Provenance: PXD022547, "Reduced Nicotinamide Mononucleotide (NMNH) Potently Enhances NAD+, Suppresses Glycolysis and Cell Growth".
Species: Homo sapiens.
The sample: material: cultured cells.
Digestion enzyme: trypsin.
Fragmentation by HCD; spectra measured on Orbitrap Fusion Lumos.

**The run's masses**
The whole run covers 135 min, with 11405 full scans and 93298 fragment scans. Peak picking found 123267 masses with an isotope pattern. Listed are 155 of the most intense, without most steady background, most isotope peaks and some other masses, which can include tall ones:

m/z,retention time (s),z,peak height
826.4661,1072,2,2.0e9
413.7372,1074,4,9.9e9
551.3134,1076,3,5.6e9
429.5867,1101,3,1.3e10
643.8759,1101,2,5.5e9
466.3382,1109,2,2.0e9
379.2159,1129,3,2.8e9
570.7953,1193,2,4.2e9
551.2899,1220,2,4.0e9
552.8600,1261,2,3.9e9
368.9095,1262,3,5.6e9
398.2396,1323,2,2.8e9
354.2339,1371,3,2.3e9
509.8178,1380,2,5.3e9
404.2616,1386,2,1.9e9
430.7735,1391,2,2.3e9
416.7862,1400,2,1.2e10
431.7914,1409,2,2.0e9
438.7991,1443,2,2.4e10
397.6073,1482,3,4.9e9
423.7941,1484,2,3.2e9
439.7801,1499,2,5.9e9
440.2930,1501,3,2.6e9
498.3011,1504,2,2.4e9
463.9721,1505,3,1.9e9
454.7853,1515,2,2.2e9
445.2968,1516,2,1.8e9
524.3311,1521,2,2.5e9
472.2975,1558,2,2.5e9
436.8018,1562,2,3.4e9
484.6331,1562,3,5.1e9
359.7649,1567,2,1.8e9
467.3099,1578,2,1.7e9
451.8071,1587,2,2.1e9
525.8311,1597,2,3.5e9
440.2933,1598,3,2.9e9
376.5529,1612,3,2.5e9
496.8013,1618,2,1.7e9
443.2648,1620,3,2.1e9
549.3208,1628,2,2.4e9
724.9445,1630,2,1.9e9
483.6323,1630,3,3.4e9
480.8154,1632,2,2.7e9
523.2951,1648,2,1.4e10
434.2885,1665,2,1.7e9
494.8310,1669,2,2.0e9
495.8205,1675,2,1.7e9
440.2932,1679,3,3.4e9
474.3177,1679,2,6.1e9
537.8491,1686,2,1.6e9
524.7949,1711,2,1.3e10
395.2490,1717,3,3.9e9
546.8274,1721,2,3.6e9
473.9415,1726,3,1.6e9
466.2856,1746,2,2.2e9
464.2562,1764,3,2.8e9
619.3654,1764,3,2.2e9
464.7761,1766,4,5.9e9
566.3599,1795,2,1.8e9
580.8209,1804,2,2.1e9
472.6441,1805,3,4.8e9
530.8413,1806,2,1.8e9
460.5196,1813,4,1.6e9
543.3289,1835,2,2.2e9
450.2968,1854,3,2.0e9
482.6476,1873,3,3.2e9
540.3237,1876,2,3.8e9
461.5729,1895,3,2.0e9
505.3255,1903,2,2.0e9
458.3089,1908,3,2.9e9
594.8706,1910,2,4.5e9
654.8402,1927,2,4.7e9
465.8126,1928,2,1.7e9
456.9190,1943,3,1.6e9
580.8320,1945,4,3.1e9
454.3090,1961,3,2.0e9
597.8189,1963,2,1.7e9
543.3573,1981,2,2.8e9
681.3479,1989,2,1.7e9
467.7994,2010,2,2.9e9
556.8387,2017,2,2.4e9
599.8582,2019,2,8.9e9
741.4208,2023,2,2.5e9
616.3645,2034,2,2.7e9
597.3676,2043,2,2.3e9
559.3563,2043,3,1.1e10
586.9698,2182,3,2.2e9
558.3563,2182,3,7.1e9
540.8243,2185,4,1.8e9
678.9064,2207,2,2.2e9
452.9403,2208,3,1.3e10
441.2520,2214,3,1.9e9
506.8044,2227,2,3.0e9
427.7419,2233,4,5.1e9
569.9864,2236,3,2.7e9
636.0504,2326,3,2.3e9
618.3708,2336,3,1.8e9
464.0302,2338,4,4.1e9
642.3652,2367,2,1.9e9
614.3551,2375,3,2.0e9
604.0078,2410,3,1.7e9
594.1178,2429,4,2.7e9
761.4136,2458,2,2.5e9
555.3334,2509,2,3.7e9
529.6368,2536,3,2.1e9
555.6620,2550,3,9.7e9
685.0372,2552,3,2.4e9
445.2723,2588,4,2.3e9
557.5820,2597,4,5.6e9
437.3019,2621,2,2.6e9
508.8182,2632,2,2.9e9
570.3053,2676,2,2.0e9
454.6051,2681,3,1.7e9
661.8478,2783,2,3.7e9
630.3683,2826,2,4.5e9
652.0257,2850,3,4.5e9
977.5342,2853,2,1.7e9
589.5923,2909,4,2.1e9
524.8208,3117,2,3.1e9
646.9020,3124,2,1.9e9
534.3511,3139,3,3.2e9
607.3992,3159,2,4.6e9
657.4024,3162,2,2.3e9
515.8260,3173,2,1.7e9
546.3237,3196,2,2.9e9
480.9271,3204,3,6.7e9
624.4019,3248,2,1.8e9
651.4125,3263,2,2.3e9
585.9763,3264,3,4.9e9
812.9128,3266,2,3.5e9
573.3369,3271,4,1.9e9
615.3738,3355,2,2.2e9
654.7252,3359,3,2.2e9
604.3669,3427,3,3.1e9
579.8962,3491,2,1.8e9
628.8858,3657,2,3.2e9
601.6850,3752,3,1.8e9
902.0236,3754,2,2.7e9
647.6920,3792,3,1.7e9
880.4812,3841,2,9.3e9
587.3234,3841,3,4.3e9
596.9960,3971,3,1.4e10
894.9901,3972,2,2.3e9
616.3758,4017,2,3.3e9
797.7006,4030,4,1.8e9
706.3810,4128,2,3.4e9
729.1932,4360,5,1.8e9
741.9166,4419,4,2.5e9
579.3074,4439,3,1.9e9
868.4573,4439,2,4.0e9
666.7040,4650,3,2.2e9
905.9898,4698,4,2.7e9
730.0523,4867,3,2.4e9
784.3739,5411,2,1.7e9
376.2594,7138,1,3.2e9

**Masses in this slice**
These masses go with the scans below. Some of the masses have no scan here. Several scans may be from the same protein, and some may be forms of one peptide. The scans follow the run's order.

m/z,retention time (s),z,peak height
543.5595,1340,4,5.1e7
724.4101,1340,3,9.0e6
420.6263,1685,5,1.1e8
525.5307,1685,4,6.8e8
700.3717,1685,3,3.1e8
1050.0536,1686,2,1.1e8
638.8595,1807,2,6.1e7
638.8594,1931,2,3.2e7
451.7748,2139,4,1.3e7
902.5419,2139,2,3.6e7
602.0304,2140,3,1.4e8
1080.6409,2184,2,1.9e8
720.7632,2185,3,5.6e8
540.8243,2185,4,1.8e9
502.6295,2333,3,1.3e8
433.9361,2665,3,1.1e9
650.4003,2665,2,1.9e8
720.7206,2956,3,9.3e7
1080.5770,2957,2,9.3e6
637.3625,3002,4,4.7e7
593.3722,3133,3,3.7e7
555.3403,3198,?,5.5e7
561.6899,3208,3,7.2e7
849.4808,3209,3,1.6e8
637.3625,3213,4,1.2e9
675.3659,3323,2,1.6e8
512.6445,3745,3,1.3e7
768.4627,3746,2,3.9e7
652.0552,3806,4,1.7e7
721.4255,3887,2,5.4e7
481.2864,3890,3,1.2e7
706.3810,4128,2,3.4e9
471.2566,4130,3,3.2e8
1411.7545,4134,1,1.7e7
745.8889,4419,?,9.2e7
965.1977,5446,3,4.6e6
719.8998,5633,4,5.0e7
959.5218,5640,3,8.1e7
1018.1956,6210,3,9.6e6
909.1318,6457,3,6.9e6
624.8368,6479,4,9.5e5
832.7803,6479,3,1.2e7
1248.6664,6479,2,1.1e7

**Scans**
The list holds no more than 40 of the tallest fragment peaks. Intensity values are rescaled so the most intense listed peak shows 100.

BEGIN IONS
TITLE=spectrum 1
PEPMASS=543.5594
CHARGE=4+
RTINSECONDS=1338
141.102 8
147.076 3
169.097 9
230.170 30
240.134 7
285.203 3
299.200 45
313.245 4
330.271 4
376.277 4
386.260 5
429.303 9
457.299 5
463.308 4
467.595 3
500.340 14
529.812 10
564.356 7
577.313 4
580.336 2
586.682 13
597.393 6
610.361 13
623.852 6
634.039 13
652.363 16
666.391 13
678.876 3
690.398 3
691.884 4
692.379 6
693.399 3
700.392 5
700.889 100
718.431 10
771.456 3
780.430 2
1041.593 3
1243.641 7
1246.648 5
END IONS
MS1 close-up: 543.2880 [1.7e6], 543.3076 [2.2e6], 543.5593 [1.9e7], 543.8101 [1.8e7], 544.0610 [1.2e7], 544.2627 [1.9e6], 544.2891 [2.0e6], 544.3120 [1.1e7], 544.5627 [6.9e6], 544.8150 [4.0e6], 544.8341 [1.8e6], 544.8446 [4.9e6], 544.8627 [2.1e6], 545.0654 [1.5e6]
Proposed sequence: SSPAAK(+229.16)PGSTPSRPSSAK(+229.16) [0.99]
Source protein: Microtubule-associated protein RP/EB family member 2 (MAPRE2, Q15555)
Assignments: 141.10 [internal PA-28], 147.08 [a2], 169.10 [internal PA], 230.17 [cleaved tag], 240.13 [internal PAA], 376.28 [y1], 429.30 [y2-18], 467.60 [y12^3], 500.34 [internal AAK(+229.16)], 529.81 [y8^2], 580.34 [y9^2], 586.68 [y13^3], 597.39 [internal PAAK(+229.16)], 610.36 [y14^3], 623.85 [y10^2], 634.04 [y15^3], 652.36 [y11^2], 666.39 [y16^3], 691.88 [y12-18^2], 692.38 [y12-17^2], 700.89 [y12^2], 718.43 [y5], 771.46 [b6], 1041.59 [y8-17]

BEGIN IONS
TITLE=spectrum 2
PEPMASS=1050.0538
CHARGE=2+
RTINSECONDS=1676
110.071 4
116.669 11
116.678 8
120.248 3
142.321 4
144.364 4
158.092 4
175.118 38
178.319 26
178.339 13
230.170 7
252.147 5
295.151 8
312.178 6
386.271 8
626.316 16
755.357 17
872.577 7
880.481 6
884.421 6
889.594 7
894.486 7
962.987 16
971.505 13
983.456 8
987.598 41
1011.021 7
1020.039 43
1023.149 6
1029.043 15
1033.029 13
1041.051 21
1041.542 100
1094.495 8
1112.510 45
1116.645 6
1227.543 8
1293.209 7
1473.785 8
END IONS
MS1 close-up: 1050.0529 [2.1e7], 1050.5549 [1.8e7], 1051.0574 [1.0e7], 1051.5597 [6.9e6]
Proposed sequence: (+229.16)-RK(+229.16)EDEVEEWQHR [0.99]
Source protein: Ezrin (EZR, P15311)
Assignments: 110.07 [H immonium], 158.09 [y1-17], 175.12 [y1], 230.17 [cleaved tag], 295.15 [y2-17], 312.18 [y2], 386.27 [b1], 626.32 [y4], 755.36 [y5], 872.58 [b3], 894.49 [b10^2], 962.99 [b11^2], 983.46 [y7], 987.60 [b4], 1041.05 [p-18^2], 1041.54 [p-17^2], 1094.50 [y8-18], 1112.51 [y8], 1116.65 [b5], 1227.54 [y9], 1473.79 [b8]

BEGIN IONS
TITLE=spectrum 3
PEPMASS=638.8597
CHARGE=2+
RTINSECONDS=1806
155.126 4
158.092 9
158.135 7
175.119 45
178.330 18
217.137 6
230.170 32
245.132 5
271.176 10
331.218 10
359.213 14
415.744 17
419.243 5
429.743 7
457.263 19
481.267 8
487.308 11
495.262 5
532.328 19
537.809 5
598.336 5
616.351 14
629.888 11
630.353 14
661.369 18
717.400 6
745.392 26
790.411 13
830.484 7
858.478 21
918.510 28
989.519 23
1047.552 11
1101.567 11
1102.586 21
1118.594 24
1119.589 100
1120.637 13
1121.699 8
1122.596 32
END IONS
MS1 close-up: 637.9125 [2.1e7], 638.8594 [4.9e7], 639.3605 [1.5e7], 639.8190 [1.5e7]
Proposed sequence: EK(+229.16)EELMLR [0.99]
Source protein: Ezrin (EZR, P15311)
Assignments: 158.09 [y1-17], 175.12 [y1], 230.17 [cleaved tag], 271.18 [y2-17], 419.24 [y3], 429.74 [b5^2], 487.31 [b2], 495.26 [b6^2], 532.33 [y4], 598.34 [b3-18], 616.35 [b3], 630.35 [p-17^2], 661.37 [y5], 717.40 [a4], 745.39 [b4], 790.41 [y6], 830.48 [a5], 858.48 [b5], 989.52 [b6]

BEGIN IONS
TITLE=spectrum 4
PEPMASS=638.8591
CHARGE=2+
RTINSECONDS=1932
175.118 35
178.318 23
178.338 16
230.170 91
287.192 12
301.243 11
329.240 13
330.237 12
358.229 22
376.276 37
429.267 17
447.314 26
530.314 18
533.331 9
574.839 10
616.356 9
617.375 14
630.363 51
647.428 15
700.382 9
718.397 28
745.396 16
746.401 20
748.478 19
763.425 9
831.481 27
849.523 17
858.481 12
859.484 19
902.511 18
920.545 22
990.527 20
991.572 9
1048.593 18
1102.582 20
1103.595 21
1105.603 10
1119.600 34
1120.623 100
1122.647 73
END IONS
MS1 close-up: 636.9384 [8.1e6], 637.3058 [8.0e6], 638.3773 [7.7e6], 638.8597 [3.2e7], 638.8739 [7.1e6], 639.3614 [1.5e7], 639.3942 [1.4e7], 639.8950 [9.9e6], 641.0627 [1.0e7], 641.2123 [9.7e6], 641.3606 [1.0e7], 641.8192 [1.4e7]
The same precursor as scan 3, but 2 min later. The peaks in common include that scan's b3, b4, b5 and y1.
Proposed sequence: EK(+229.16)EELMLR [0.55]
Source protein: Ezrin (EZR, P15311), if the peptide is right
Assignments: 175.12 [y1], 230.17 [cleaved tag], 616.36 [b3], 745.40 [b4], 858.48 [b5], 1102.58 [b7]

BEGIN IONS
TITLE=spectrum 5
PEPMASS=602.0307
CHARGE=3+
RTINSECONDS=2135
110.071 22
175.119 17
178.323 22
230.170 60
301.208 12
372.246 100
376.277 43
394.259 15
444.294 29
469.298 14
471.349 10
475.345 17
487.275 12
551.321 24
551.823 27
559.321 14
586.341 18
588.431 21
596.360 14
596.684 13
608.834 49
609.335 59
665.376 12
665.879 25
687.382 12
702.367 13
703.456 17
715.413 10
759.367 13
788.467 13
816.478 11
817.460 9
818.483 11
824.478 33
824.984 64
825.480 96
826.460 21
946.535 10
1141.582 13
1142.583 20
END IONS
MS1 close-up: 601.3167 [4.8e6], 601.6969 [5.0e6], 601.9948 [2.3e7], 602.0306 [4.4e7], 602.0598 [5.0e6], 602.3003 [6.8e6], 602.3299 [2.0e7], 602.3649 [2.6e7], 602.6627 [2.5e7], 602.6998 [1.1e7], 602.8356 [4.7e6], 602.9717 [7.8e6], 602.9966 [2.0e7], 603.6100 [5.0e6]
Proposed sequence: (+229.16)-AK(+229.16)EAQDDLVK(+229.16) [0.99]
Source protein: Ezrin (EZR, P15311)
Assignments: 230.17 [cleaved tag], 301.21 [b1], 376.28 [y1], 394.26 [b3^2], 475.35 [y2], 551.32 [b6^2], 551.82 [b6^2+i], 588.43 [y3], 596.36 [p-17^3], 608.83 [b7^2], 609.34 [b7^2+i], 665.38 [b8^2], 703.46 [y4], 818.48 [y5], 946.54 [y6]

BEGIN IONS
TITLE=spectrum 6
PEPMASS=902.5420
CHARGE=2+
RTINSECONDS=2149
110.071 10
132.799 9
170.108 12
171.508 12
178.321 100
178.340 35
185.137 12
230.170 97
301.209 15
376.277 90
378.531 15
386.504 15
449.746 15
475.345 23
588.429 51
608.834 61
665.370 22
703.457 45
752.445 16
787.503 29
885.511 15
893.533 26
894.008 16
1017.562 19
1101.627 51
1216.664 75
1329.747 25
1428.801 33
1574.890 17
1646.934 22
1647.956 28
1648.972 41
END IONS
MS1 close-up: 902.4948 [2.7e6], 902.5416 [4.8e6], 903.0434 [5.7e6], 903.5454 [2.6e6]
Same neutral mass as scan 5, in a different charge state and at about the same time. The peaks in common include that scan's b1, b7^2, b8^2, y1, y2, y3 and y4.
Proposed sequence: (+229.16)-AK(+229.16)EAQDDLVK(+229.16) [0.99]
Source protein: Ezrin (EZR, P15311)
Assignments: 230.17 [cleaved tag], 301.21 [b1], 376.28 [y1], 475.35 [y2], 588.43 [y3], 608.83 [b7^2], 665.37 [b8^2], 703.46 [y4], 752.45 [y9^2], 787.50 [b3], 893.53 [p-18^2], 1017.56 [y7], 1101.63 [b6], 1216.66 [b7], 1329.75 [b8], 1428.80 [b9]

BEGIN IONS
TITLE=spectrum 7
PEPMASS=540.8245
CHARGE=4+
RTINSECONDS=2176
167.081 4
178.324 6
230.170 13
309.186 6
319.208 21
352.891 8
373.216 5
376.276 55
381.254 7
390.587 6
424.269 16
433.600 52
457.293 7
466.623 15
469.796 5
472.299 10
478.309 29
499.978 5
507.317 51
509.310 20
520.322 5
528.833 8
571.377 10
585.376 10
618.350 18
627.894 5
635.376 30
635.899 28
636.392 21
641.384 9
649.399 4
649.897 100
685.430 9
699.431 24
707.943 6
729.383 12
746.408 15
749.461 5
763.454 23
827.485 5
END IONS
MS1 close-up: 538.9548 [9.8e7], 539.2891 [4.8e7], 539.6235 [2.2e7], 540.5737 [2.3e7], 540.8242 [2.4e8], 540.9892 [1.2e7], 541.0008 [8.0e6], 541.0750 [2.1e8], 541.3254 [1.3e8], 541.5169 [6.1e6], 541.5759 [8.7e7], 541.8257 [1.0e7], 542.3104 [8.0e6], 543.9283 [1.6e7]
Proposed sequence: (+229.16)-RK(+229.16)PDTIEVQQMK(+229.16) [0.99]
Source protein: Ezrin (EZR, P15311) (or a close relative)
Assignments: 230.17 [cleaved tag], 319.21 [b4^3], 352.89 [b5^3], 376.28 [y1], 390.59 [b6^3], 433.60 [b7^3], 466.62 [b8^3], 469.80 [b4-17^2], 478.31 [b4^2], 507.32 [y2], 509.31 [b9^3], 520.32 [b5-17^2], 528.83 [b5^2], 585.38 [b6^2], 618.35 [y3-17], 635.38 [y3], 641.38 [b7-17^2], 649.90 [b7^2], 699.43 [b8^2], 746.41 [y4-17], 763.45 [b9^2], 827.49 [b10^2]

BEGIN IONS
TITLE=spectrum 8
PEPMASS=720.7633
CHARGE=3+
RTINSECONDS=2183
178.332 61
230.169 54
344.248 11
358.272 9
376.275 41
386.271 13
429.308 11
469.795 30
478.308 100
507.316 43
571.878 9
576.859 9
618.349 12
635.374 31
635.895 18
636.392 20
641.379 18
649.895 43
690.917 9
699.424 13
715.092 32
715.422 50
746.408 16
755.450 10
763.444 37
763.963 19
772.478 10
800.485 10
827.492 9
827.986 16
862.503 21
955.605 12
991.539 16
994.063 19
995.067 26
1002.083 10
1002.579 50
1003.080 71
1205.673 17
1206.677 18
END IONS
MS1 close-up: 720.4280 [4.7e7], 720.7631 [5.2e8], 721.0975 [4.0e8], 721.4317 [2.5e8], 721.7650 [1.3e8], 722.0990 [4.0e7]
Same neutral mass as scan 7, in a different charge state and at about the same time. The peaks in common include that scan's b4^2, b7^2, b8^2, b10^2, y1, y2 and y3.
Proposed sequence: (+229.16)-RK(+229.16)PDTIEVQQMK(+229.16) [0.99]
Source protein: Ezrin (EZR, P15311) (or a close relative)
Assignments: 230.17 [cleaved tag], 358.27 [a1], 376.28 [y1], 386.27 [b1], 469.80 [b4-17^2], 478.31 [b4^2], 507.32 [y2], 576.86 [b6-17^2], 618.35 [y3-17], 635.37 [y3], 641.38 [b7-17^2], 649.90 [b7^2], 690.92 [b8-17^2], 699.42 [b8^2], 715.09 [p-17^3], 715.42 [p-17^3+i], 746.41 [y4-17], 827.49 [b10^2], 862.50 [y5], 955.61 [b4], 991.54 [y6], 1205.67 [y8], 1206.68 [y8+i]

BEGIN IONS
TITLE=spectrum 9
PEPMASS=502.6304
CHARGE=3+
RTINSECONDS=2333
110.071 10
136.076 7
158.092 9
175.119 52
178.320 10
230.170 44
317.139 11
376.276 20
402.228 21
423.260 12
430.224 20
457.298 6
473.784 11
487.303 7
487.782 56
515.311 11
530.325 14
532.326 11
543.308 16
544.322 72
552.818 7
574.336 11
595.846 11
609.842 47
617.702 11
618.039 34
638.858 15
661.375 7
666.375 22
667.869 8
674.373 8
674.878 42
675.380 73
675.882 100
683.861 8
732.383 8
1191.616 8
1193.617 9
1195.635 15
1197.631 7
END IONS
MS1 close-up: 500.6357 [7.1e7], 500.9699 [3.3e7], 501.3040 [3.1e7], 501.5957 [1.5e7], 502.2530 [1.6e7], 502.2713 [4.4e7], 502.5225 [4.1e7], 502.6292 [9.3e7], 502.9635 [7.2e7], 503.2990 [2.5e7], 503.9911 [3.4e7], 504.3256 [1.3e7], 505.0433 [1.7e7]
Compared with scan 3, this peptide measures about 229.16 Da heavier. Recurring here: that scan's y1, y4 and y5. Shifted by that mass, divided by the ion's charge: that scan's b5^2 to 544.32, b6^2 to 609.84.
Proposed sequence: (+229.16)-EK(+229.16)EELMLR [0.99]
Source protein: Ezrin (EZR, P15311)
Assignments: 158.09 [y1-17], 175.12 [y1], 230.17 [cleaved tag], 423.26 [b3^2], 487.78 [b4^2], 532.33 [y4], 544.32 [b5^2], 574.34 [y7^2], 609.84 [b6^2], 661.38 [y5], 666.38 [b7^2]

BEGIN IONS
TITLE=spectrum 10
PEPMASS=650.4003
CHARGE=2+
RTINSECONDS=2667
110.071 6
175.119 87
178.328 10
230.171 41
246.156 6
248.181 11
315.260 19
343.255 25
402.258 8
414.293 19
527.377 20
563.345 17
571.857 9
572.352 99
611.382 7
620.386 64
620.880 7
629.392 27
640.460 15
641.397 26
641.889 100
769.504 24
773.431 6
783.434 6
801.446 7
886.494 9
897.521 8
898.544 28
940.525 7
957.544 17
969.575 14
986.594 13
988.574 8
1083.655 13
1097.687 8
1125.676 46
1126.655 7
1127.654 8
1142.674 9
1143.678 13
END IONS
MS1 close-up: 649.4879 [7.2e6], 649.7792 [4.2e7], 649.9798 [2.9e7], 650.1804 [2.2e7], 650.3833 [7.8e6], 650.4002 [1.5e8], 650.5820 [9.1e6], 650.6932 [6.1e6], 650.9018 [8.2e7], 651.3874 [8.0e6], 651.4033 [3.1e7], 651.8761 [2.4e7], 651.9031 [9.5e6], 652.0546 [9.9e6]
Proposed sequence: (+229.16)-IALLEEARR [0.99]
Source protein: Ezrin (EZR, P15311)
Assignments: 175.12 [y1], 230.17 [cleaved tag], 315.26 [a1], 343.26 [b1], 402.26 [y3], 414.29 [b2], 527.38 [b3], 563.35 [b8^2], 640.46 [b4], 641.40 [p-18^2], 641.89 [p-17^2], 769.50 [b5], 773.43 [y6], 898.54 [b6], 940.53 [y8-17], 957.54 [y8], 969.58 [b7], 1097.69 [a8], 1125.68 [b8]

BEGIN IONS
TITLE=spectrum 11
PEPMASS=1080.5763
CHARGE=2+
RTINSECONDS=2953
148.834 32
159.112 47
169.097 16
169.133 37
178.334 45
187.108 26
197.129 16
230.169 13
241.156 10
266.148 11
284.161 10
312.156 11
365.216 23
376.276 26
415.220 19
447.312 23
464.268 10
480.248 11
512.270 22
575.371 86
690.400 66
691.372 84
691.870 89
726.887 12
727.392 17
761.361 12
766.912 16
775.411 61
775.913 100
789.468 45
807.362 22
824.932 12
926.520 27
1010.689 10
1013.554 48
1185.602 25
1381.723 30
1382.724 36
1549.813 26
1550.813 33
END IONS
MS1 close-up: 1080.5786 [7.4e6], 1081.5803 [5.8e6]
Proposed sequence: SVIDPVPAPVGDSHVDGAAK(+229.16) [0.99]
Source protein: Serine/threonine-protein kinase PAK 2 (PAK2, Q13177)
Assignments: 159.11 [a2], 169.10 [b2-18], 169.13 [internal PV-28], 187.11 [b2], 197.13 [internal PV], 230.17 [cleaved tag], 266.15 [internal PAP], 312.16 [internal DPV], 365.22 [internal PVPA], 376.28 [y1], 415.22 [b4], 447.31 [y2], 512.27 [b5], 575.37 [y4], 690.40 [y5], 691.37 [y12^2], 691.87 [y12^2+i], 726.89 [y13^2], 727.39 [y13^2+i], 775.41 [y14^2], 775.91 [y14^2+i], 789.47 [y6], 926.52 [y7], 1013.55 [y8], 1185.60 [y10], 1381.72 [y12], 1382.72 [y12+i], 1549.81 [y14], 1550.81 [y14+i]

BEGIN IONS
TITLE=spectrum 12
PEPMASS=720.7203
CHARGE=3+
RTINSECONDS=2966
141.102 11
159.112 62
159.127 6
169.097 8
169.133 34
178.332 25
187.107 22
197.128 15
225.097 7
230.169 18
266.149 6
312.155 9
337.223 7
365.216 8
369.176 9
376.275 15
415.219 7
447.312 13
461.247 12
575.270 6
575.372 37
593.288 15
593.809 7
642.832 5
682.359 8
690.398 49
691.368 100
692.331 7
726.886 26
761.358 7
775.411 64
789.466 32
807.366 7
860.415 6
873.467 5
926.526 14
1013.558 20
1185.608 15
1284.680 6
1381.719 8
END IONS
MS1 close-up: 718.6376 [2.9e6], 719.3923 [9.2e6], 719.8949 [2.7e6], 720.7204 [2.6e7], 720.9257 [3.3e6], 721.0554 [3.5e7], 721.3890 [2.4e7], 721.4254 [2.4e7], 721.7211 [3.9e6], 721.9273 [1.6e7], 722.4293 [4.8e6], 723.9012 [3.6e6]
Same neutral mass as scan 11, at another charge and at about the same time. Recurring here: that scan's y6, y7, y8, y10, y12, y12^2, y13^2 and y14^2.
Proposed sequence: SVIDPVPAPVGDSHVDGAAK(+229.16) [0.99]
Source protein: Serine/threonine-protein kinase PAK 2 (PAK2, Q13177)
Assignments: 159.11 [a2], 169.10 [b2-18], 169.13 [internal PV-28], 187.11 [b2], 197.13 [internal PV], 225.10 [internal SH], 230.17 [cleaved tag], 266.15 [internal PAP], 312.16 [internal DPV], 365.22 [internal PVPA], 369.18 [internal PVGD], 376.28 [y1], 415.22 [b4], 447.31 [y2], 575.37 [y4], 682.36 [y12-18^2], 690.40 [y5], 691.37 [y12^2], 726.89 [y13^2], 775.41 [y14^2], 789.47 [y6], 873.47 [y16^2], 926.53 [y7], 1013.56 [y8], 1185.61 [y10], 1284.68 [y11], 1381.72 [y12]

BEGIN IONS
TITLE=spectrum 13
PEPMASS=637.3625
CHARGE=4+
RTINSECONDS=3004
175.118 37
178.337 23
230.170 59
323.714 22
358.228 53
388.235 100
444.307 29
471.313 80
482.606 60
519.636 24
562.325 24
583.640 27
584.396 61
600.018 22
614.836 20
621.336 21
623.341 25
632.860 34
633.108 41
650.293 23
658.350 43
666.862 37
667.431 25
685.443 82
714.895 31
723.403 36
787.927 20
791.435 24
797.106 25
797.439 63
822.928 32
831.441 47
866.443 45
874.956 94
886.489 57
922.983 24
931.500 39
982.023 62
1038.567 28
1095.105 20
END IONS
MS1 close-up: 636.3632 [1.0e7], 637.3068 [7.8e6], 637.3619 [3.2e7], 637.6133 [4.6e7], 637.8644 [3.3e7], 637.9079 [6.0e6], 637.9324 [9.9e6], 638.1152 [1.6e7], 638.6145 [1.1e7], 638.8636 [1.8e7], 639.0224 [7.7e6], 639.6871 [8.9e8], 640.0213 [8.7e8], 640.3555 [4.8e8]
Proposed sequence: (+229.16)-QLLTLSSELSQARDENK(+229.16)R [0.99]
Source protein: Ezrin (EZR, P15311)
Assignments: 175.12 [y1], 230.17 [cleaved tag], 323.71 [y3^2], 358.23 [b1], 388.24 [y4^2], 471.31 [b2], 482.61 [y10^3], 583.64 [y13^3], 584.40 [b3], 614.84 [y8-17^2], 621.34 [y14^3], 623.34 [y8^2], 632.86 [p-18^4], 633.11 [p-17^4], 658.35 [y9-17^2], 666.86 [y9^2], 667.43 [b4-18], 685.44 [b4], 714.90 [y10-17^2], 723.40 [y10^2], 787.93 [y11^2], 822.93 [y12-17^2], 831.44 [y12^2], 866.44 [y13-17^2], 874.96 [y13^2], 886.49 [b14^2], 922.98 [y14-17^2], 931.50 [y14^2], 982.02 [y15^2], 1038.57 [y16^2], 1095.11 [y17^2]

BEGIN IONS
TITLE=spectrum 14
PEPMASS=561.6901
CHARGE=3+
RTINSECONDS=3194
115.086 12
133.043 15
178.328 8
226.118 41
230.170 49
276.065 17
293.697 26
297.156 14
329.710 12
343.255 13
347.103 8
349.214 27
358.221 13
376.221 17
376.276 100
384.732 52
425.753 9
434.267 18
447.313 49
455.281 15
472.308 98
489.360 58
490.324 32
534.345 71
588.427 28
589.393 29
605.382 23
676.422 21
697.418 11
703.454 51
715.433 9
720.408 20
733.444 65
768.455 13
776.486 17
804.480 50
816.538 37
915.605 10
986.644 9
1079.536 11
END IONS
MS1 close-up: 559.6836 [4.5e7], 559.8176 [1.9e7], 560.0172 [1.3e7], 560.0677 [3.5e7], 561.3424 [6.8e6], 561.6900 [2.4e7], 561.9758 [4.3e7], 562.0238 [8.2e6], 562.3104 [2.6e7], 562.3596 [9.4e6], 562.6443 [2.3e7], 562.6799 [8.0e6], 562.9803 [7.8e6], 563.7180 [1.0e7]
Proposed sequence: (+229.16)-KNPQAVLDVLK(+229.16) [0.50]; or K(+229.16)NPQAVLDVLK(+229.16) [0.45]
Source protein: Serine/threonine-protein kinase PAK 2 (PAK2, Q13177) (or a close relative)
Assignments (best match): 226.12 [internal PQ], 230.17 [cleaved tag], 297.16 [internal PQA], 349.21 [b4^2], 376.22 [b5-17^2], 376.28 [y1], 384.73 [b5^2], 425.75 [b6-17^2], 434.27 [b6^2], 455.28 [b2-17], 472.31 [b2], 489.36 [y2], 588.43 [y3], 697.42 [b4], 703.45 [y4], 768.46 [b5], 816.54 [y5], 915.61 [y6], 986.64 [y7]

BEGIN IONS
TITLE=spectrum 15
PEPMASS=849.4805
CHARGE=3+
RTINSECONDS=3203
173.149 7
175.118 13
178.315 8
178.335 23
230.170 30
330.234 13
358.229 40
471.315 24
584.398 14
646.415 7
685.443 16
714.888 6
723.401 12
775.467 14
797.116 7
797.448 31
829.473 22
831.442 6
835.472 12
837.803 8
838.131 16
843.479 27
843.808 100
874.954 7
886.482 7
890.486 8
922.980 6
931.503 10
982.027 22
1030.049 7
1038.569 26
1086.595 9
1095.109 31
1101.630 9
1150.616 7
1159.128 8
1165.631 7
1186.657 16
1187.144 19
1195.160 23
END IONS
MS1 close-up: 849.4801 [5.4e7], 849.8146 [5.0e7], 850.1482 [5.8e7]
Same neutral mass as scan 13, at another charge, but 3 min later. Shared peaks include scan 13's y1, y10^2, y12^2, y13^2, y14^2, y15^2, y16^2 and y17^2.
Proposed sequence: (+229.16)-QLLTLSSELSQARDENK(+229.16)R [0.99]
Source protein: Ezrin (EZR, P15311)
Assignments: 175.12 [y1], 230.17 [cleaved tag], 330.23 [a1], 358.23 [b1], 471.32 [b2], 584.40 [b3], 646.42 [y3], 685.44 [b4], 714.89 [y10-17^2], 723.40 [y10^2], 775.47 [y4], 831.44 [y12^2], 843.48 [p-18^3], 843.81 [p-17^3], 874.95 [y13^2], 886.48 [b14^2], 890.49 [y5], 922.98 [y14-17^2], 931.50 [y14^2], 982.03 [y15^2], 1030.05 [y16-17^2], 1038.57 [y16^2], 1086.60 [y17-17^2], 1095.11 [y17^2], 1101.63 [b8], 1186.66 [b17^2]

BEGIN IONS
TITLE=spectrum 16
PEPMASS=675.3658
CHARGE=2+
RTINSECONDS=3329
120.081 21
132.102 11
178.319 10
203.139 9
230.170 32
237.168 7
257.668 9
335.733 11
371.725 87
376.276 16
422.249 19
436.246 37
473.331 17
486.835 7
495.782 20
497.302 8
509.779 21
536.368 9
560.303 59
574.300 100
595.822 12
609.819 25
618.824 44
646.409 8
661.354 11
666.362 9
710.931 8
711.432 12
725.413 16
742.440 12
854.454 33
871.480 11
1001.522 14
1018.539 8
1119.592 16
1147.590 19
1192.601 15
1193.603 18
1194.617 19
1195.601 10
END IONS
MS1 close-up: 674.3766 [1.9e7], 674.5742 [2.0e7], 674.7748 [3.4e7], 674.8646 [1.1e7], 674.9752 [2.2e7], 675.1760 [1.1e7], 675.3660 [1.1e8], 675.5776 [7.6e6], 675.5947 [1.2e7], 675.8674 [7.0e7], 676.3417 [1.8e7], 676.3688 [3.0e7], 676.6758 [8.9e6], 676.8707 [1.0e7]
Proposed sequence: (+229.16)-QRIDEFEAL [0.99]
Source protein: Ezrin (EZR, P15311)
Assignments: 120.08 [F immonium], 132.10 [y1], 203.14 [y2], 230.17 [cleaved tag], 371.73 [b4^2], 436.25 [b5^2], 497.30 [b2-17], 509.78 [b6^2], 574.30 [b7^2], 609.82 [b8^2], 666.36 [p-18^2], 725.41 [b4-17], 742.44 [b4], 854.45 [b5-17], 871.48 [b5], 1001.52 [b6-17], 1119.59 [a7], 1147.59 [b7]

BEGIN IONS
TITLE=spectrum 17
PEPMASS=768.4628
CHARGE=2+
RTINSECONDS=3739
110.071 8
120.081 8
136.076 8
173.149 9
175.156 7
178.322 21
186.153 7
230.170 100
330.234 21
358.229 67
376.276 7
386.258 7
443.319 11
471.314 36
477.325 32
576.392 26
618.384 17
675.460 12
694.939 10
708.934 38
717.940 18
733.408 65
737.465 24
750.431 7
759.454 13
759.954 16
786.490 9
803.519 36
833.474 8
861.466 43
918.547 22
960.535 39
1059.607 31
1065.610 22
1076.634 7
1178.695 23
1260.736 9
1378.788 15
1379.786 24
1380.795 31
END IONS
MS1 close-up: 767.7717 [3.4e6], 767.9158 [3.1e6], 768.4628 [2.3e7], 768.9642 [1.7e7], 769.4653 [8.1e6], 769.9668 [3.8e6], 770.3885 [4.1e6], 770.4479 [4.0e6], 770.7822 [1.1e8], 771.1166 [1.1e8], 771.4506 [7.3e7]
Proposed sequence: (+229.16)-QLFDQVVK(+229.16)T [0.99]
Source protein: Ezrin (EZR, P15311) (or a close relative)
Assignments: 120.08 [F immonium], 230.17 [cleaved tag], 330.23 [a1], 358.23 [b1], 443.32 [a2], 471.31 [b2], 477.33 [y2], 576.39 [y3], 618.38 [b3], 675.46 [y4], 708.93 [b8^2], 733.41 [b4], 759.45 [p-18^2], 759.95 [p-17^2], 786.49 [y5-17], 803.52 [y5], 833.47 [a5], 861.47 [b5], 918.55 [y6], 960.54 [b6], 1059.61 [b7], 1065.61 [y7], 1178.70 [y8]

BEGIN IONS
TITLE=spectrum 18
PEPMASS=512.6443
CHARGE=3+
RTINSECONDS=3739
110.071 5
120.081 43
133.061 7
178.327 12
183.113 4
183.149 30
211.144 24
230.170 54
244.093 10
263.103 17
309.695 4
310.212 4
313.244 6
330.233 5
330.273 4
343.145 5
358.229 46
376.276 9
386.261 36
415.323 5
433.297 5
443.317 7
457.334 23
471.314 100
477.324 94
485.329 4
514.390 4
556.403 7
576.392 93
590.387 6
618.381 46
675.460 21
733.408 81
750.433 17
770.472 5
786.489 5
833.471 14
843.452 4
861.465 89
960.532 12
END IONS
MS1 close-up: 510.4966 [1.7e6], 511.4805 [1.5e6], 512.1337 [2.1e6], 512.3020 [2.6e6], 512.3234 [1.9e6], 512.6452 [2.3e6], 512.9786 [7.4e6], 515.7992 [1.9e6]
Same neutral mass as scan 17, at another charge and at about the same time. Recurring here: scan 17's b2, b3, b4, b5, b6, y2, y3 and y4.
Proposed sequence: (+229.16)-QLFDQVVK(+229.16)T [0.99]
Source protein: Ezrin (EZR, P15311) (or a close relative)
Assignments: 120.08 [F immonium], 230.17 [cleaved tag], 244.09 [internal DQ], 263.10 [internal FD], 330.23 [a1], 358.23 [b1], 443.32 [a2], 457.33 [internal VK(+229.16)], 471.31 [b2], 477.32 [y2], 556.40 [internal VVK(+229.16)], 576.39 [y3], 590.39 [a3], 618.38 [b3], 675.46 [y4], 733.41 [b4], 786.49 [y5-17], 833.47 [a5], 843.45 [b5-18], 861.47 [b5], 960.53 [b6]

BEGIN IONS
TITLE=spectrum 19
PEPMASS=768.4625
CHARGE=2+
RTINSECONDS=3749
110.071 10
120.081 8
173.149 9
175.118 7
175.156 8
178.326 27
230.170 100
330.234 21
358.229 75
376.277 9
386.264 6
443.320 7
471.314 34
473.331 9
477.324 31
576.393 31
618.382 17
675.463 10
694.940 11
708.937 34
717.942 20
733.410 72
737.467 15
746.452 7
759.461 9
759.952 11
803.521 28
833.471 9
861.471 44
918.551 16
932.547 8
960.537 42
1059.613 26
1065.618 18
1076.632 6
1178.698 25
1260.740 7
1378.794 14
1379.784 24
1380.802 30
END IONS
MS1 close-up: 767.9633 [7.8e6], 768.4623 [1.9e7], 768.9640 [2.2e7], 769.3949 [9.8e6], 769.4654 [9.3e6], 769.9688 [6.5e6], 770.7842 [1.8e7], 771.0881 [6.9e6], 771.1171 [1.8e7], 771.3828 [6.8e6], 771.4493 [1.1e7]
The same precursor as scan 17 and at about the same time. Recurring here: that scan's b8^2, y2, y3, y4, y5, y6, y7 and y8.
Proposed sequence: (+229.16)-QLFDQVVK(+229.16)T [0.99]
Source protein: Ezrin (EZR, P15311) (or a close relative)
Assignments: 120.08 [F immonium], 230.17 [cleaved tag], 330.23 [a1], 358.23 [b1], 443.32 [a2], 471.31 [b2], 477.32 [y2], 576.39 [y3], 618.38 [b3], 675.46 [y4], 708.94 [b8^2], 733.41 [b4], 759.46 [p-18^2], 759.95 [p-17^2], 803.52 [y5], 833.47 [a5], 861.47 [b5], 918.55 [y6], 932.55 [a6], 960.54 [b6], 1059.61 [b7], 1065.62 [y7], 1178.70 [y8]

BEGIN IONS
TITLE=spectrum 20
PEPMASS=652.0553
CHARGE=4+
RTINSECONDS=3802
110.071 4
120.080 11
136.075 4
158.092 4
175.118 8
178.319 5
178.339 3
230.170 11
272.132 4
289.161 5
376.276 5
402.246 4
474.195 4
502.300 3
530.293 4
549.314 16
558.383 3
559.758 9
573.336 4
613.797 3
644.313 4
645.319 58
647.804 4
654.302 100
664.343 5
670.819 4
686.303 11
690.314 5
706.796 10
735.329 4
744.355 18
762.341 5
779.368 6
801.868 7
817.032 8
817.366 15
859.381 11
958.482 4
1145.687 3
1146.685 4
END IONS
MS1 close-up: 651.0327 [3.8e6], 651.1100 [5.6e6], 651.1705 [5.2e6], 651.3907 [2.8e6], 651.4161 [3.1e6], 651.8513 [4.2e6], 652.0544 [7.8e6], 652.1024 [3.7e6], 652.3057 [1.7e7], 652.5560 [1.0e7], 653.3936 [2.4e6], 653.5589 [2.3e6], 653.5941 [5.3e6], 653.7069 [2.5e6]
Proposed sequence: (+229.16)-GGWDSRDDFNSGFRDDFLGGR [0.99]
Source protein: Eukaryotic translation initiation factor 4H (EIF4H, Q15056)
Assignments: 120.08 [F immonium], 158.09 [y1-17], 175.12 [y1], 230.17 [cleaved tag], 289.16 [y3], 402.25 [y4], 474.20 [internal DSRD], 502.30 [a3], 530.29 [b3], 549.31 [y5], 559.76 [b8^2], 613.80 [y11^2], 645.32 [b4], 647.80 [p-17^4], 654.30 [y17^3], 664.34 [y6], 670.82 [y12^2], 686.30 [b16^3], 690.31 [b10^2], 735.33 [b17^3], 744.36 [y13^2], 762.34 [b12^2], 779.37 [y7], 801.87 [y14^2], 859.38 [y15^2]

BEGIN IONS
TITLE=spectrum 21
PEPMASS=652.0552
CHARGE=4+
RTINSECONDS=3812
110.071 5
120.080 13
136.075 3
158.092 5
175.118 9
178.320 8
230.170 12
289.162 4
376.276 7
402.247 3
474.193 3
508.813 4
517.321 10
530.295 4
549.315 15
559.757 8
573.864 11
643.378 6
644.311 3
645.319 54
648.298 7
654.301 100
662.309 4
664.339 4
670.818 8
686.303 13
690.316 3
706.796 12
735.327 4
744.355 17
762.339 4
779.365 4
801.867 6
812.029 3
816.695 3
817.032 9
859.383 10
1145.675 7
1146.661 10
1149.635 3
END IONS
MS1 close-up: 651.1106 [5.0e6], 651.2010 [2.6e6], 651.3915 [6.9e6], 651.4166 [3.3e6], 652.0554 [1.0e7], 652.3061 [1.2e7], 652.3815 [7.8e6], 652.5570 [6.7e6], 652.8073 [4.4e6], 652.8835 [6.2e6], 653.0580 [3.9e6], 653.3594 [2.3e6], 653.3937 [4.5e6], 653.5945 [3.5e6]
The same precursor as scan 20 and at about the same time. The peaks in common include scan 20's y5, y6, y7, y12^2, y13^2, y14^2, y15^2 and y17^3.
Proposed sequence: (+229.16)-GGWDSRDDFNSGFRDDFLGGR [0.99]
Source protein: Eukaryotic translation initiation factor 4H (EIF4H, Q15056)
Assignments: 120.08 [F immonium], 158.09 [y1-17], 175.12 [y1], 230.17 [cleaved tag], 289.16 [y3], 402.25 [y4], 474.19 [internal DSRD], 530.30 [b3], 549.32 [y5], 559.76 [b8^2], 645.32 [b4], 654.30 [y17^3], 662.31 [y12-17^2], 664.34 [y6], 670.82 [y12^2], 686.30 [b16^3], 690.32 [b10^2], 735.33 [b17^3], 744.36 [y13^2], 762.34 [b12^2], 779.37 [y7], 801.87 [y14^2], 859.38 [y15^2]

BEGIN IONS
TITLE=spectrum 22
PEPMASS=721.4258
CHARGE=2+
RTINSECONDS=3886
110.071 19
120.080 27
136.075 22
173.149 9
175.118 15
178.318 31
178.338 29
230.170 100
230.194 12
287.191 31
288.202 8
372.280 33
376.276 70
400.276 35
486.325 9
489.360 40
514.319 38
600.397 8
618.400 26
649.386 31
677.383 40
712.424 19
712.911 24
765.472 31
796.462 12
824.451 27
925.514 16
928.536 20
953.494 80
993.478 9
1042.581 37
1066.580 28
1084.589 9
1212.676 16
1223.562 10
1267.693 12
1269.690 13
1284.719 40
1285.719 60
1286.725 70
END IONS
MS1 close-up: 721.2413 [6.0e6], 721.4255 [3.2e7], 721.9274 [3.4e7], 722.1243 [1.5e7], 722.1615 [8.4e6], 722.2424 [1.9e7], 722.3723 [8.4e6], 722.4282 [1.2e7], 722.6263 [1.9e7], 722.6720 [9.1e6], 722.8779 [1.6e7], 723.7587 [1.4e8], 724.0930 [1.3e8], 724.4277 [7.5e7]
Proposed sequence: (+229.16)-GINYFEIK(+229.16) [0.99]
Source protein: Ezrin (EZR, P15311)
Assignments: 120.08 [F immonium], 136.08 [Y immonium], 230.17 [cleaved tag], 287.19 [b1], 372.28 [a2], 376.28 [y1], 400.28 [b2], 486.33 [a3], 489.36 [y2], 514.32 [b3], 600.40 [y3-18], 618.40 [y3], 649.39 [a4], 677.38 [b4], 712.42 [p-18^2], 712.91 [p-17^2], 765.47 [y4], 824.45 [b5], 928.54 [y5], 953.49 [b6], 1042.58 [y6], 1066.58 [b7]

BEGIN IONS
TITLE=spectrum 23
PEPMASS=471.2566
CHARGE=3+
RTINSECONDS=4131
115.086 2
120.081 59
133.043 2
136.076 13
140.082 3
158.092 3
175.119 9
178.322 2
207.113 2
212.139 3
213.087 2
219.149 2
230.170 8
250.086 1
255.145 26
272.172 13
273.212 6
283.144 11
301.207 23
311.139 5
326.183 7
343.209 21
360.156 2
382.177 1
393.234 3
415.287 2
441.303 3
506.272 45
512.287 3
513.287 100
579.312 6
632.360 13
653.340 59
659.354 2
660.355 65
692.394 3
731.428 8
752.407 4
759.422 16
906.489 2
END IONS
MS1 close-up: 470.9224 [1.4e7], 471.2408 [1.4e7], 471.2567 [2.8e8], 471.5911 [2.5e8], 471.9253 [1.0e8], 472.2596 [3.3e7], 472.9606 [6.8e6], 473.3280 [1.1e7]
Proposed sequence: (+229.16)-APDFVFYAPR [0.99]
Source protein: Ezrin (EZR, P15311) (or a close relative)
Assignments: 120.08 [F immonium], 136.08 [Y immonium], 158.09 [y1-17], 175.12 [y1], 213.09 [internal PD], 230.17 [cleaved tag], 255.15 [y2-17], 272.17 [y2], 273.21 [a1], 283.14 [internal FY-28], 301.21 [b1], 311.14 [internal FY], 326.18 [y3-17], 343.21 [y3], 360.16 [internal PDF], 382.18 [internal FYA], 506.27 [y4], 513.29 [b3], 632.36 [a4], 653.34 [y5], 660.36 [b4], 731.43 [a5], 752.41 [y6], 759.42 [b5], 906.49 [b6]

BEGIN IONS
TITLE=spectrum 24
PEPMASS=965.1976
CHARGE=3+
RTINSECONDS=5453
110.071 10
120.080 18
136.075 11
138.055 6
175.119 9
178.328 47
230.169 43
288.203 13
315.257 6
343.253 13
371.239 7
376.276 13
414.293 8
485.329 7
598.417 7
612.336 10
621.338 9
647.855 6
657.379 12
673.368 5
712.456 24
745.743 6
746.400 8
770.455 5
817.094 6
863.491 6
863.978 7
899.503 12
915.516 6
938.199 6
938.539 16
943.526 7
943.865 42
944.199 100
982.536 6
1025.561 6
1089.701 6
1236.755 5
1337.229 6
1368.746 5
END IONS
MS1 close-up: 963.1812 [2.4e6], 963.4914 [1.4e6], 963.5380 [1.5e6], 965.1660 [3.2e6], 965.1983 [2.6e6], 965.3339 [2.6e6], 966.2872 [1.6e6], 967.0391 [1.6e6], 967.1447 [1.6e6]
Proposed sequence: (+229.16)-IAQDLEM(+15.99)YGINYFEIK(+229.16)NK(+229.16) picked at isotope +1 [0.90]
Source protein: Ezrin (EZR, P15311)
Assignments: 120.08 [F immonium], 136.08 [Y immonium], 230.17 [cleaved tag], 315.26 [a1], 343.25 [b1], 376.28 [y1], 414.29 [b2], 657.38 [b4], 770.46 [b5], 899.50 [b6], 915.52 [y11-17^2], 943.53 [p-64^3], 943.87 [p-64^3+i], 944.20 [p-64^3+2i], 982.54 [b7-64], 1089.70 [y5], 1236.76 [y6]

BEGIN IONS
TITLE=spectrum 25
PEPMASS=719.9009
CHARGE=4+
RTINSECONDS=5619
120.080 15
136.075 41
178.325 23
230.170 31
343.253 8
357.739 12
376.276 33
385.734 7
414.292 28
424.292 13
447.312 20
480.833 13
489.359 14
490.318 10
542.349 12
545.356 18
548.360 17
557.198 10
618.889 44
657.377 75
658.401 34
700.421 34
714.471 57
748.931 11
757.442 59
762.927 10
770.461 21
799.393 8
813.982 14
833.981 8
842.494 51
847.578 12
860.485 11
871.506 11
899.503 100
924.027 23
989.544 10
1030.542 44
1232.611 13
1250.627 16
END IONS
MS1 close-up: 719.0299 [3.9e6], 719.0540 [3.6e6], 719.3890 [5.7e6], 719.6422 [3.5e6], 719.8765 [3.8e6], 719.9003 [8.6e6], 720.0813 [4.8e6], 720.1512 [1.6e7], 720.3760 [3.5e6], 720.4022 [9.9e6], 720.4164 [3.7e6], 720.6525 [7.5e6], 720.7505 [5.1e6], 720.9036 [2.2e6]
Proposed sequence: (+229.16)-IAQDLEMYGINYFEIK(+229.16)NK(+229.16) [0.99]
Source protein: Ezrin (EZR, P15311)
Assignments: 120.08 [F immonium], 136.08 [Y immonium], 230.17 [cleaved tag], 343.25 [b1], 376.28 [y1], 414.29 [b2], 424.29 [y3^2], 480.83 [y4^2], 490.32 [y2], 542.35 [b3], 545.36 [y5^2], 618.89 [y6^2], 657.38 [b4], 700.42 [y7^2], 748.93 [y8-17^2], 757.44 [y8^2], 770.46 [b5], 813.98 [y9^2], 833.98 [y10-17^2], 842.49 [y10^2], 847.58 [y3], 871.51 [a6], 899.50 [b6], 924.03 [y11^2], 989.54 [y12^2], 1030.54 [b7], 1232.61 [b9-18], 1250.63 [b9]

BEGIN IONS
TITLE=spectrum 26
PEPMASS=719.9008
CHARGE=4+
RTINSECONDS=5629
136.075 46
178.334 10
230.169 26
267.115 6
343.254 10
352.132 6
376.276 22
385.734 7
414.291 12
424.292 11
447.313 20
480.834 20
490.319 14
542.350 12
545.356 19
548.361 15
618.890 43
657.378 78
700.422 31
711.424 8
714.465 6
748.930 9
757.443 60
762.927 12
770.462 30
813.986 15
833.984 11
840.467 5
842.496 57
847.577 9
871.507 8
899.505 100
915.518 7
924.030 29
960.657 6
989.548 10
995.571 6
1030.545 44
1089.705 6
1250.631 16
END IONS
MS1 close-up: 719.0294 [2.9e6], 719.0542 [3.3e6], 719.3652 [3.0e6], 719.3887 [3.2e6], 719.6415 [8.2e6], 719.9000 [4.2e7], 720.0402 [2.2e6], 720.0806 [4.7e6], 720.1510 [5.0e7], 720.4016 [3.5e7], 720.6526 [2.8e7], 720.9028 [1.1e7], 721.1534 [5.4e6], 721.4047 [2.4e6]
The same precursor as scan 25 and at about the same time. Recurring here: scan 25's y5^2, y6^2, y7^2, y8^2, y9^2, y10^2, y11^2 and y12^2.
Proposed sequence: (+229.16)-IAQDLEMYGINYFEIK(+229.16)NK(+229.16) [0.99]
Source protein: Ezrin (EZR, P15311)
Assignments: 136.08 [Y immonium], 230.17 [cleaved tag], 343.25 [b1], 352.13 [internal MYG], 376.28 [y1], 414.29 [b2], 424.29 [y3^2], 480.83 [y4^2], 490.32 [y2], 542.35 [b3], 545.36 [y5^2], 618.89 [y6^2], 657.38 [b4], 700.42 [y7^2], 748.93 [y8-17^2], 757.44 [y8^2], 770.46 [b5], 813.99 [y9^2], 833.98 [y10-17^2], 842.50 [y10^2], 847.58 [y3], 871.51 [a6], 899.51 [b6], 915.52 [y11-17^2], 924.03 [y11^2], 960.66 [y4], 989.55 [y12^2], 1030.55 [b7], 1089.71 [y5], 1250.63 [b9]

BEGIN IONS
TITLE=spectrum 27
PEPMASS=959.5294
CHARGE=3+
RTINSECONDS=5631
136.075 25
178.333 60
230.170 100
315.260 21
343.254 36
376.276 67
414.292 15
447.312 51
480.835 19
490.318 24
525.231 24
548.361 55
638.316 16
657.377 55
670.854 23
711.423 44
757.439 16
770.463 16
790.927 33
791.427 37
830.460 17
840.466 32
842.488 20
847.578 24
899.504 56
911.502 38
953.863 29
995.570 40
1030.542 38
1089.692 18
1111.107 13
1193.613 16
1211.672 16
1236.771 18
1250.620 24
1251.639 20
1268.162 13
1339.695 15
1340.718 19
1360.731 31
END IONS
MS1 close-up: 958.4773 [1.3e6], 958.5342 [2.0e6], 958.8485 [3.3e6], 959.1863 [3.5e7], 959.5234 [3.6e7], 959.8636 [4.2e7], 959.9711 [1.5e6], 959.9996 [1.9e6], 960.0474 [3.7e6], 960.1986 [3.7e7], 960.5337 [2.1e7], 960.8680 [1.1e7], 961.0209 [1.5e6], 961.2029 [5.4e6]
The same neutral mass as scan 26, at another charge and at about the same time. Shared peaks include scan 26's b9, y1, y2, y3, y4^2, y5, y8^2 and y10^2.
Proposed sequence: (+229.16)-IAQDLEMYGINYFEIK(+229.16)NK(+229.16) [0.99]
Source protein: Ezrin (EZR, P15311)
Assignments: 136.08 [Y immonium], 230.17 [cleaved tag], 315.26 [a1], 343.25 [b1], 376.28 [y1], 414.29 [b2], 480.84 [y4^2], 490.32 [y2], 657.38 [b4], 757.44 [y8^2], 770.46 [b5], 842.49 [y10^2], 847.58 [y3], 899.50 [b6], 953.86 [p-17^3], 1030.54 [b7], 1089.69 [y5], 1193.61 [b8], 1236.77 [y6], 1250.62 [b9]

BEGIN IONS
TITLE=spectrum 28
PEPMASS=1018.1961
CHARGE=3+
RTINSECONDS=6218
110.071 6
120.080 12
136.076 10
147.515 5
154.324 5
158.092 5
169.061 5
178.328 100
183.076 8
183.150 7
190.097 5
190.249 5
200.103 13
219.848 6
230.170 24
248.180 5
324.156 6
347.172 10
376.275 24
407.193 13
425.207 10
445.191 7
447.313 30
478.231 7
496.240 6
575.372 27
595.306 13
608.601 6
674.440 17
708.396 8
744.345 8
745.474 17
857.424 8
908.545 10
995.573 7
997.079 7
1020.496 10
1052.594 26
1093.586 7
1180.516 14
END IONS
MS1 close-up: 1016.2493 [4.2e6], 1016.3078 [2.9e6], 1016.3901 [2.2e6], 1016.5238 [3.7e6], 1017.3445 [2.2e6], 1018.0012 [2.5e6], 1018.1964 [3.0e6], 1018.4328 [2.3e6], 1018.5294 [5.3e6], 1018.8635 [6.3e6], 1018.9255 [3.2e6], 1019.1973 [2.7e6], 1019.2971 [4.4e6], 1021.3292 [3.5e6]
Proposed sequence: EGILSDEIYC(+57.02)PPETAVLLGSYAVQAK(+229.16) [0.90]
Source protein: Ezrin (EZR, P15311)
Assignments: 136.08 [Y immonium], 169.06 [b2-18], 200.10 [internal QA], 230.17 [cleaved tag], 324.16 [internal PPE], 376.28 [y1], 445.19 [internal LSDE], 447.31 [y2], 496.24 [internal PPETA], 575.37 [y3], 595.31 [internal PPETAV], 674.44 [y4], 744.35 [b7], 745.47 [y5], 857.42 [b8], 908.55 [y6], 995.57 [y7], 1020.50 [b9], 1052.59 [y8], 1180.52 [b10]

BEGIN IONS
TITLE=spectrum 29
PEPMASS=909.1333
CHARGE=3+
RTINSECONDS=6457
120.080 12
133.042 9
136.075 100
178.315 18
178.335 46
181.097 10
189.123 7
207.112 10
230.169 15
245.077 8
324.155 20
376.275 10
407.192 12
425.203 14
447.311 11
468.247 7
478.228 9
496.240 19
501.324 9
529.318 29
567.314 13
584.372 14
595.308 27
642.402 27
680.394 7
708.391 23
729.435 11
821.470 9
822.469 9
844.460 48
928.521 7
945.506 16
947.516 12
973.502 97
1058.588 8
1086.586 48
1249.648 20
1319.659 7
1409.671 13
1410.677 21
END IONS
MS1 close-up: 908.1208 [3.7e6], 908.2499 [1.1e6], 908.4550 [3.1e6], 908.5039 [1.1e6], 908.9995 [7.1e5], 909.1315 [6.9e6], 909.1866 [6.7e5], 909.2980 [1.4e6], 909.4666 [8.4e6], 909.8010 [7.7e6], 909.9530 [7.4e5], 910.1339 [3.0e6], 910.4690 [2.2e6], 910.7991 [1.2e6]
Proposed sequence: (+229.16)-EGILSDEIYC(+57.02)PPETAVLLGSYAV [0.99]
Source protein: Ezrin (EZR, P15311)
Assignments: 133.04 [C(cam) immonium], 136.08 [Y immonium], 189.12 [y2], 230.17 [cleaved tag], 245.08 [internal DE], 324.16 [internal PPE], 425.20 [internal PPET], 478.23 [y5-18], 496.24 [y5], 501.32 [a3], 529.32 [b3], 595.31 [internal PPETAV], 642.40 [b4], 729.44 [b5], 821.47 [y8], 844.46 [b6], 945.51 [a7], 973.50 [b7], 1058.59 [a8], 1086.59 [b8], 1249.65 [b9], 1409.67 [b10], 1410.68 [b10+i]

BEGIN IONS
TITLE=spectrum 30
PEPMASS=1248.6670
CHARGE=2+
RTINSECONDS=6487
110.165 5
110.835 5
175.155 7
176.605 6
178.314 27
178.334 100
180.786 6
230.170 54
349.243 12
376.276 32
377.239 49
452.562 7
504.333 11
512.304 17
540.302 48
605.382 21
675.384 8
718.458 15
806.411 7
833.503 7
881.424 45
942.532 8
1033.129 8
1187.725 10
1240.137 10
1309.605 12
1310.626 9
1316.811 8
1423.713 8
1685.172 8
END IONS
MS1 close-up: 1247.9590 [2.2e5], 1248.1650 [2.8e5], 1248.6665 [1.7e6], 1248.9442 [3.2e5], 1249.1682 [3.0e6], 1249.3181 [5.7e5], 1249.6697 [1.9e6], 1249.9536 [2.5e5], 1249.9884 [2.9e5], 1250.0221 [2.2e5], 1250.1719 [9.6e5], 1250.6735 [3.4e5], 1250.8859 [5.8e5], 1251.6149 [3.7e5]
Proposed sequence: (+229.16)-FYPEDVAEELIQDITQK(+229.16) [0.99]
Source protein: Ezrin (EZR, P15311)
Assignments: 230.17 [cleaved tag], 349.24 [a1], 376.28 [y1], 377.24 [b1], 504.33 [y2], 512.30 [a2], 540.30 [b2], 605.38 [y3], 718.46 [y4], 833.50 [y5], 881.42 [b5], 1187.73 [y8], 1309.61 [b9]

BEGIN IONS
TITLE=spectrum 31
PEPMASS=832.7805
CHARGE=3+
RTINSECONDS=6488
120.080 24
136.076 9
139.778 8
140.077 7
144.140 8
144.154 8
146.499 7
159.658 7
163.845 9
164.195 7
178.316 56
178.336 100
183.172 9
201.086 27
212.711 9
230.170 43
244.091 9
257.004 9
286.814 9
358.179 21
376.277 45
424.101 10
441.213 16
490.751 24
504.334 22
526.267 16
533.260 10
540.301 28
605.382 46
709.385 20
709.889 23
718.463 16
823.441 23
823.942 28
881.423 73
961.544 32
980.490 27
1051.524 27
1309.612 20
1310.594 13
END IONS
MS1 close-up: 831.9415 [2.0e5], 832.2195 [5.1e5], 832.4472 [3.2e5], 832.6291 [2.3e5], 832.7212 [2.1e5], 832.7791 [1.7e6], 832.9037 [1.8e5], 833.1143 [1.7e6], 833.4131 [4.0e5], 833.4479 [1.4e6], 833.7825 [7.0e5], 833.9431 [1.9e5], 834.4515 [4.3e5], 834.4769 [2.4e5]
Same neutral mass as scan 30, at another charge and at about the same time. Shared peaks include scan 30's b2, b5, b9, y1, y2, y3 and y4.
Proposed sequence: (+229.16)-FYPEDVAEELIQDITQK(+229.16) [0.99]
Source protein: Ezrin (EZR, P15311)
Assignments: 120.08 [F immonium], 136.08 [Y immonium], 201.09 [internal AE], 230.17 [cleaved tag], 244.09 [internal QD], 376.28 [y1], 504.33 [y2], 540.30 [b2], 605.38 [y3], 718.46 [y4], 881.42 [b5], 961.54 [y6], 980.49 [b6], 1051.52 [b7], 1309.61 [b9]

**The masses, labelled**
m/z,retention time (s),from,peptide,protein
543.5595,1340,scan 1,SSPAAK(+229.16)PGSTPSRPSSAK(+229.16),MAPRE2
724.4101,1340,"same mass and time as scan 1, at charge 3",SSPAAK(+229.16)PGSTPSRPSSAK(+229.16),MAPRE2
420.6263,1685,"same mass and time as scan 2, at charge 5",(+229.16)-RK(+229.16)EDEVEEWQHR,EZR
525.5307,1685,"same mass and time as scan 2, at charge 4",(+229.16)-RK(+229.16)EDEVEEWQHR,EZR
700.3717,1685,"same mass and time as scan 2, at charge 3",(+229.16)-RK(+229.16)EDEVEEWQHR,EZR
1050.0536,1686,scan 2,(+229.16)-RK(+229.16)EDEVEEWQHR,EZR
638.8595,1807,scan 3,EK(+229.16)EELMLR,EZR
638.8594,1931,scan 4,EK(+229.16)EELMLR (uncertain),"EZR, if the peptide is right"
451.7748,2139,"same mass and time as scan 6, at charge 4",(+229.16)-AK(+229.16)EAQDDLVK(+229.16),EZR
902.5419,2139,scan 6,(+229.16)-AK(+229.16)EAQDDLVK(+229.16),EZR
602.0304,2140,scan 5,(+229.16)-AK(+229.16)EAQDDLVK(+229.16),EZR
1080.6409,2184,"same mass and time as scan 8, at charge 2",(+229.16)-RK(+229.16)PDTIEVQQMK(+229.16),EZR (or a close relative)
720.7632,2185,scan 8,(+229.16)-RK(+229.16)PDTIEVQQMK(+229.16),EZR (or a close relative)
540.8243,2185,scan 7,(+229.16)-RK(+229.16)PDTIEVQQMK(+229.16),EZR (or a close relative)
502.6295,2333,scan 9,(+229.16)-EK(+229.16)EELMLR,EZR
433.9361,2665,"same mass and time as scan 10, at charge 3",(+229.16)-IALLEEARR,EZR
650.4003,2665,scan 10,(+229.16)-IALLEEARR,EZR
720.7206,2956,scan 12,SVIDPVPAPVGDSHVDGAAK(+229.16),PAK2
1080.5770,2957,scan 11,SVIDPVPAPVGDSHVDGAAK(+229.16),PAK2
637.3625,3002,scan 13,(+229.16)-QLLTLSSELSQARDENK(+229.16)R,EZR
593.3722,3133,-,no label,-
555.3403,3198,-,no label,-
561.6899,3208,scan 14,(+229.16)-KNPQAVLDVLK(+229.16) (site uncertain),PAK2 (or a close relative)
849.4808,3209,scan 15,(+229.16)-QLLTLSSELSQARDENK(+229.16)R,EZR
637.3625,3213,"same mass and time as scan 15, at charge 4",(+229.16)-QLLTLSSELSQARDENK(+229.16)R,EZR
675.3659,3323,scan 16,(+229.16)-QRIDEFEAL,EZR
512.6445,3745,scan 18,(+229.16)-QLFDQVVK(+229.16)T,EZR (or a close relative)
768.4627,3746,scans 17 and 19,(+229.16)-QLFDQVVK(+229.16)T,EZR (or a close relative)
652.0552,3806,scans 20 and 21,(+229.16)-GGWDSRDDFNSGFRDDFLGGR,EIF4H
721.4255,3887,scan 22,(+229.16)-GINYFEIK(+229.16),EZR
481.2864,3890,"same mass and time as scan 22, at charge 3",(+229.16)-GINYFEIK(+229.16),EZR
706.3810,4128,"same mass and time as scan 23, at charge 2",(+229.16)-APDFVFYAPR,EZR (or a close relative)
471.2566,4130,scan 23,(+229.16)-APDFVFYAPR,EZR (or a close relative)
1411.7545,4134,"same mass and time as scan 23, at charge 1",(+229.16)-APDFVFYAPR,EZR (or a close relative)
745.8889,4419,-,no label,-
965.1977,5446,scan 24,(+229.16)-IAQDLEM(+15.99)YGINYFEIK(+229.16)NK(+229.16) picked at isotope +1,EZR
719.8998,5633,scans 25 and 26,(+229.16)-IAQDLEMYGINYFEIK(+229.16)NK(+229.16),EZR
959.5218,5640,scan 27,(+229.16)-IAQDLEMYGINYFEIK(+229.16)NK(+229.16),EZR
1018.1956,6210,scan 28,EGILSDEIYC(+57.02)PPETAVLLGSYAVQAK(+229.16),EZR
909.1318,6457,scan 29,(+229.16)-EGILSDEIYC(+57.02)PPETAVLLGSYAV,EZR
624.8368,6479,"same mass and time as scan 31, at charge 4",(+229.16)-FYPEDVAEELIQDITQK(+229.16),EZR
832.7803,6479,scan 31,(+229.16)-FYPEDVAEELIQDITQK(+229.16),EZR
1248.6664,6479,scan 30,(+229.16)-FYPEDVAEELIQDITQK(+229.16),EZR

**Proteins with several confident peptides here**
- Scans 2, 3, 5, 6, 7, 8, 9, 10, 13, 15, 16, 17, 18, 19, 22, 23, 24, 25, 26, 27, 28, 29, 30 and 31: 14 peptides of Ezrin (EZR, P15311). These scans cover residues 28-36, 84-100, 108-133, 194-211, 264-273, 295-306, 343-350, 428-458, 530-547 and 578-586 of its 586 residues. 3 of the peptides could also come from a close relative. Scan 4 may belong here too.
- Scans 11, 12 and 14: 2 peptides of Serine/threonine-protein kinase PAK 2 (PAK2, Q13177). These scans cover residues 118-128 and 197-216 of its 524 residues. 1 of the peptides could also come from a close relative.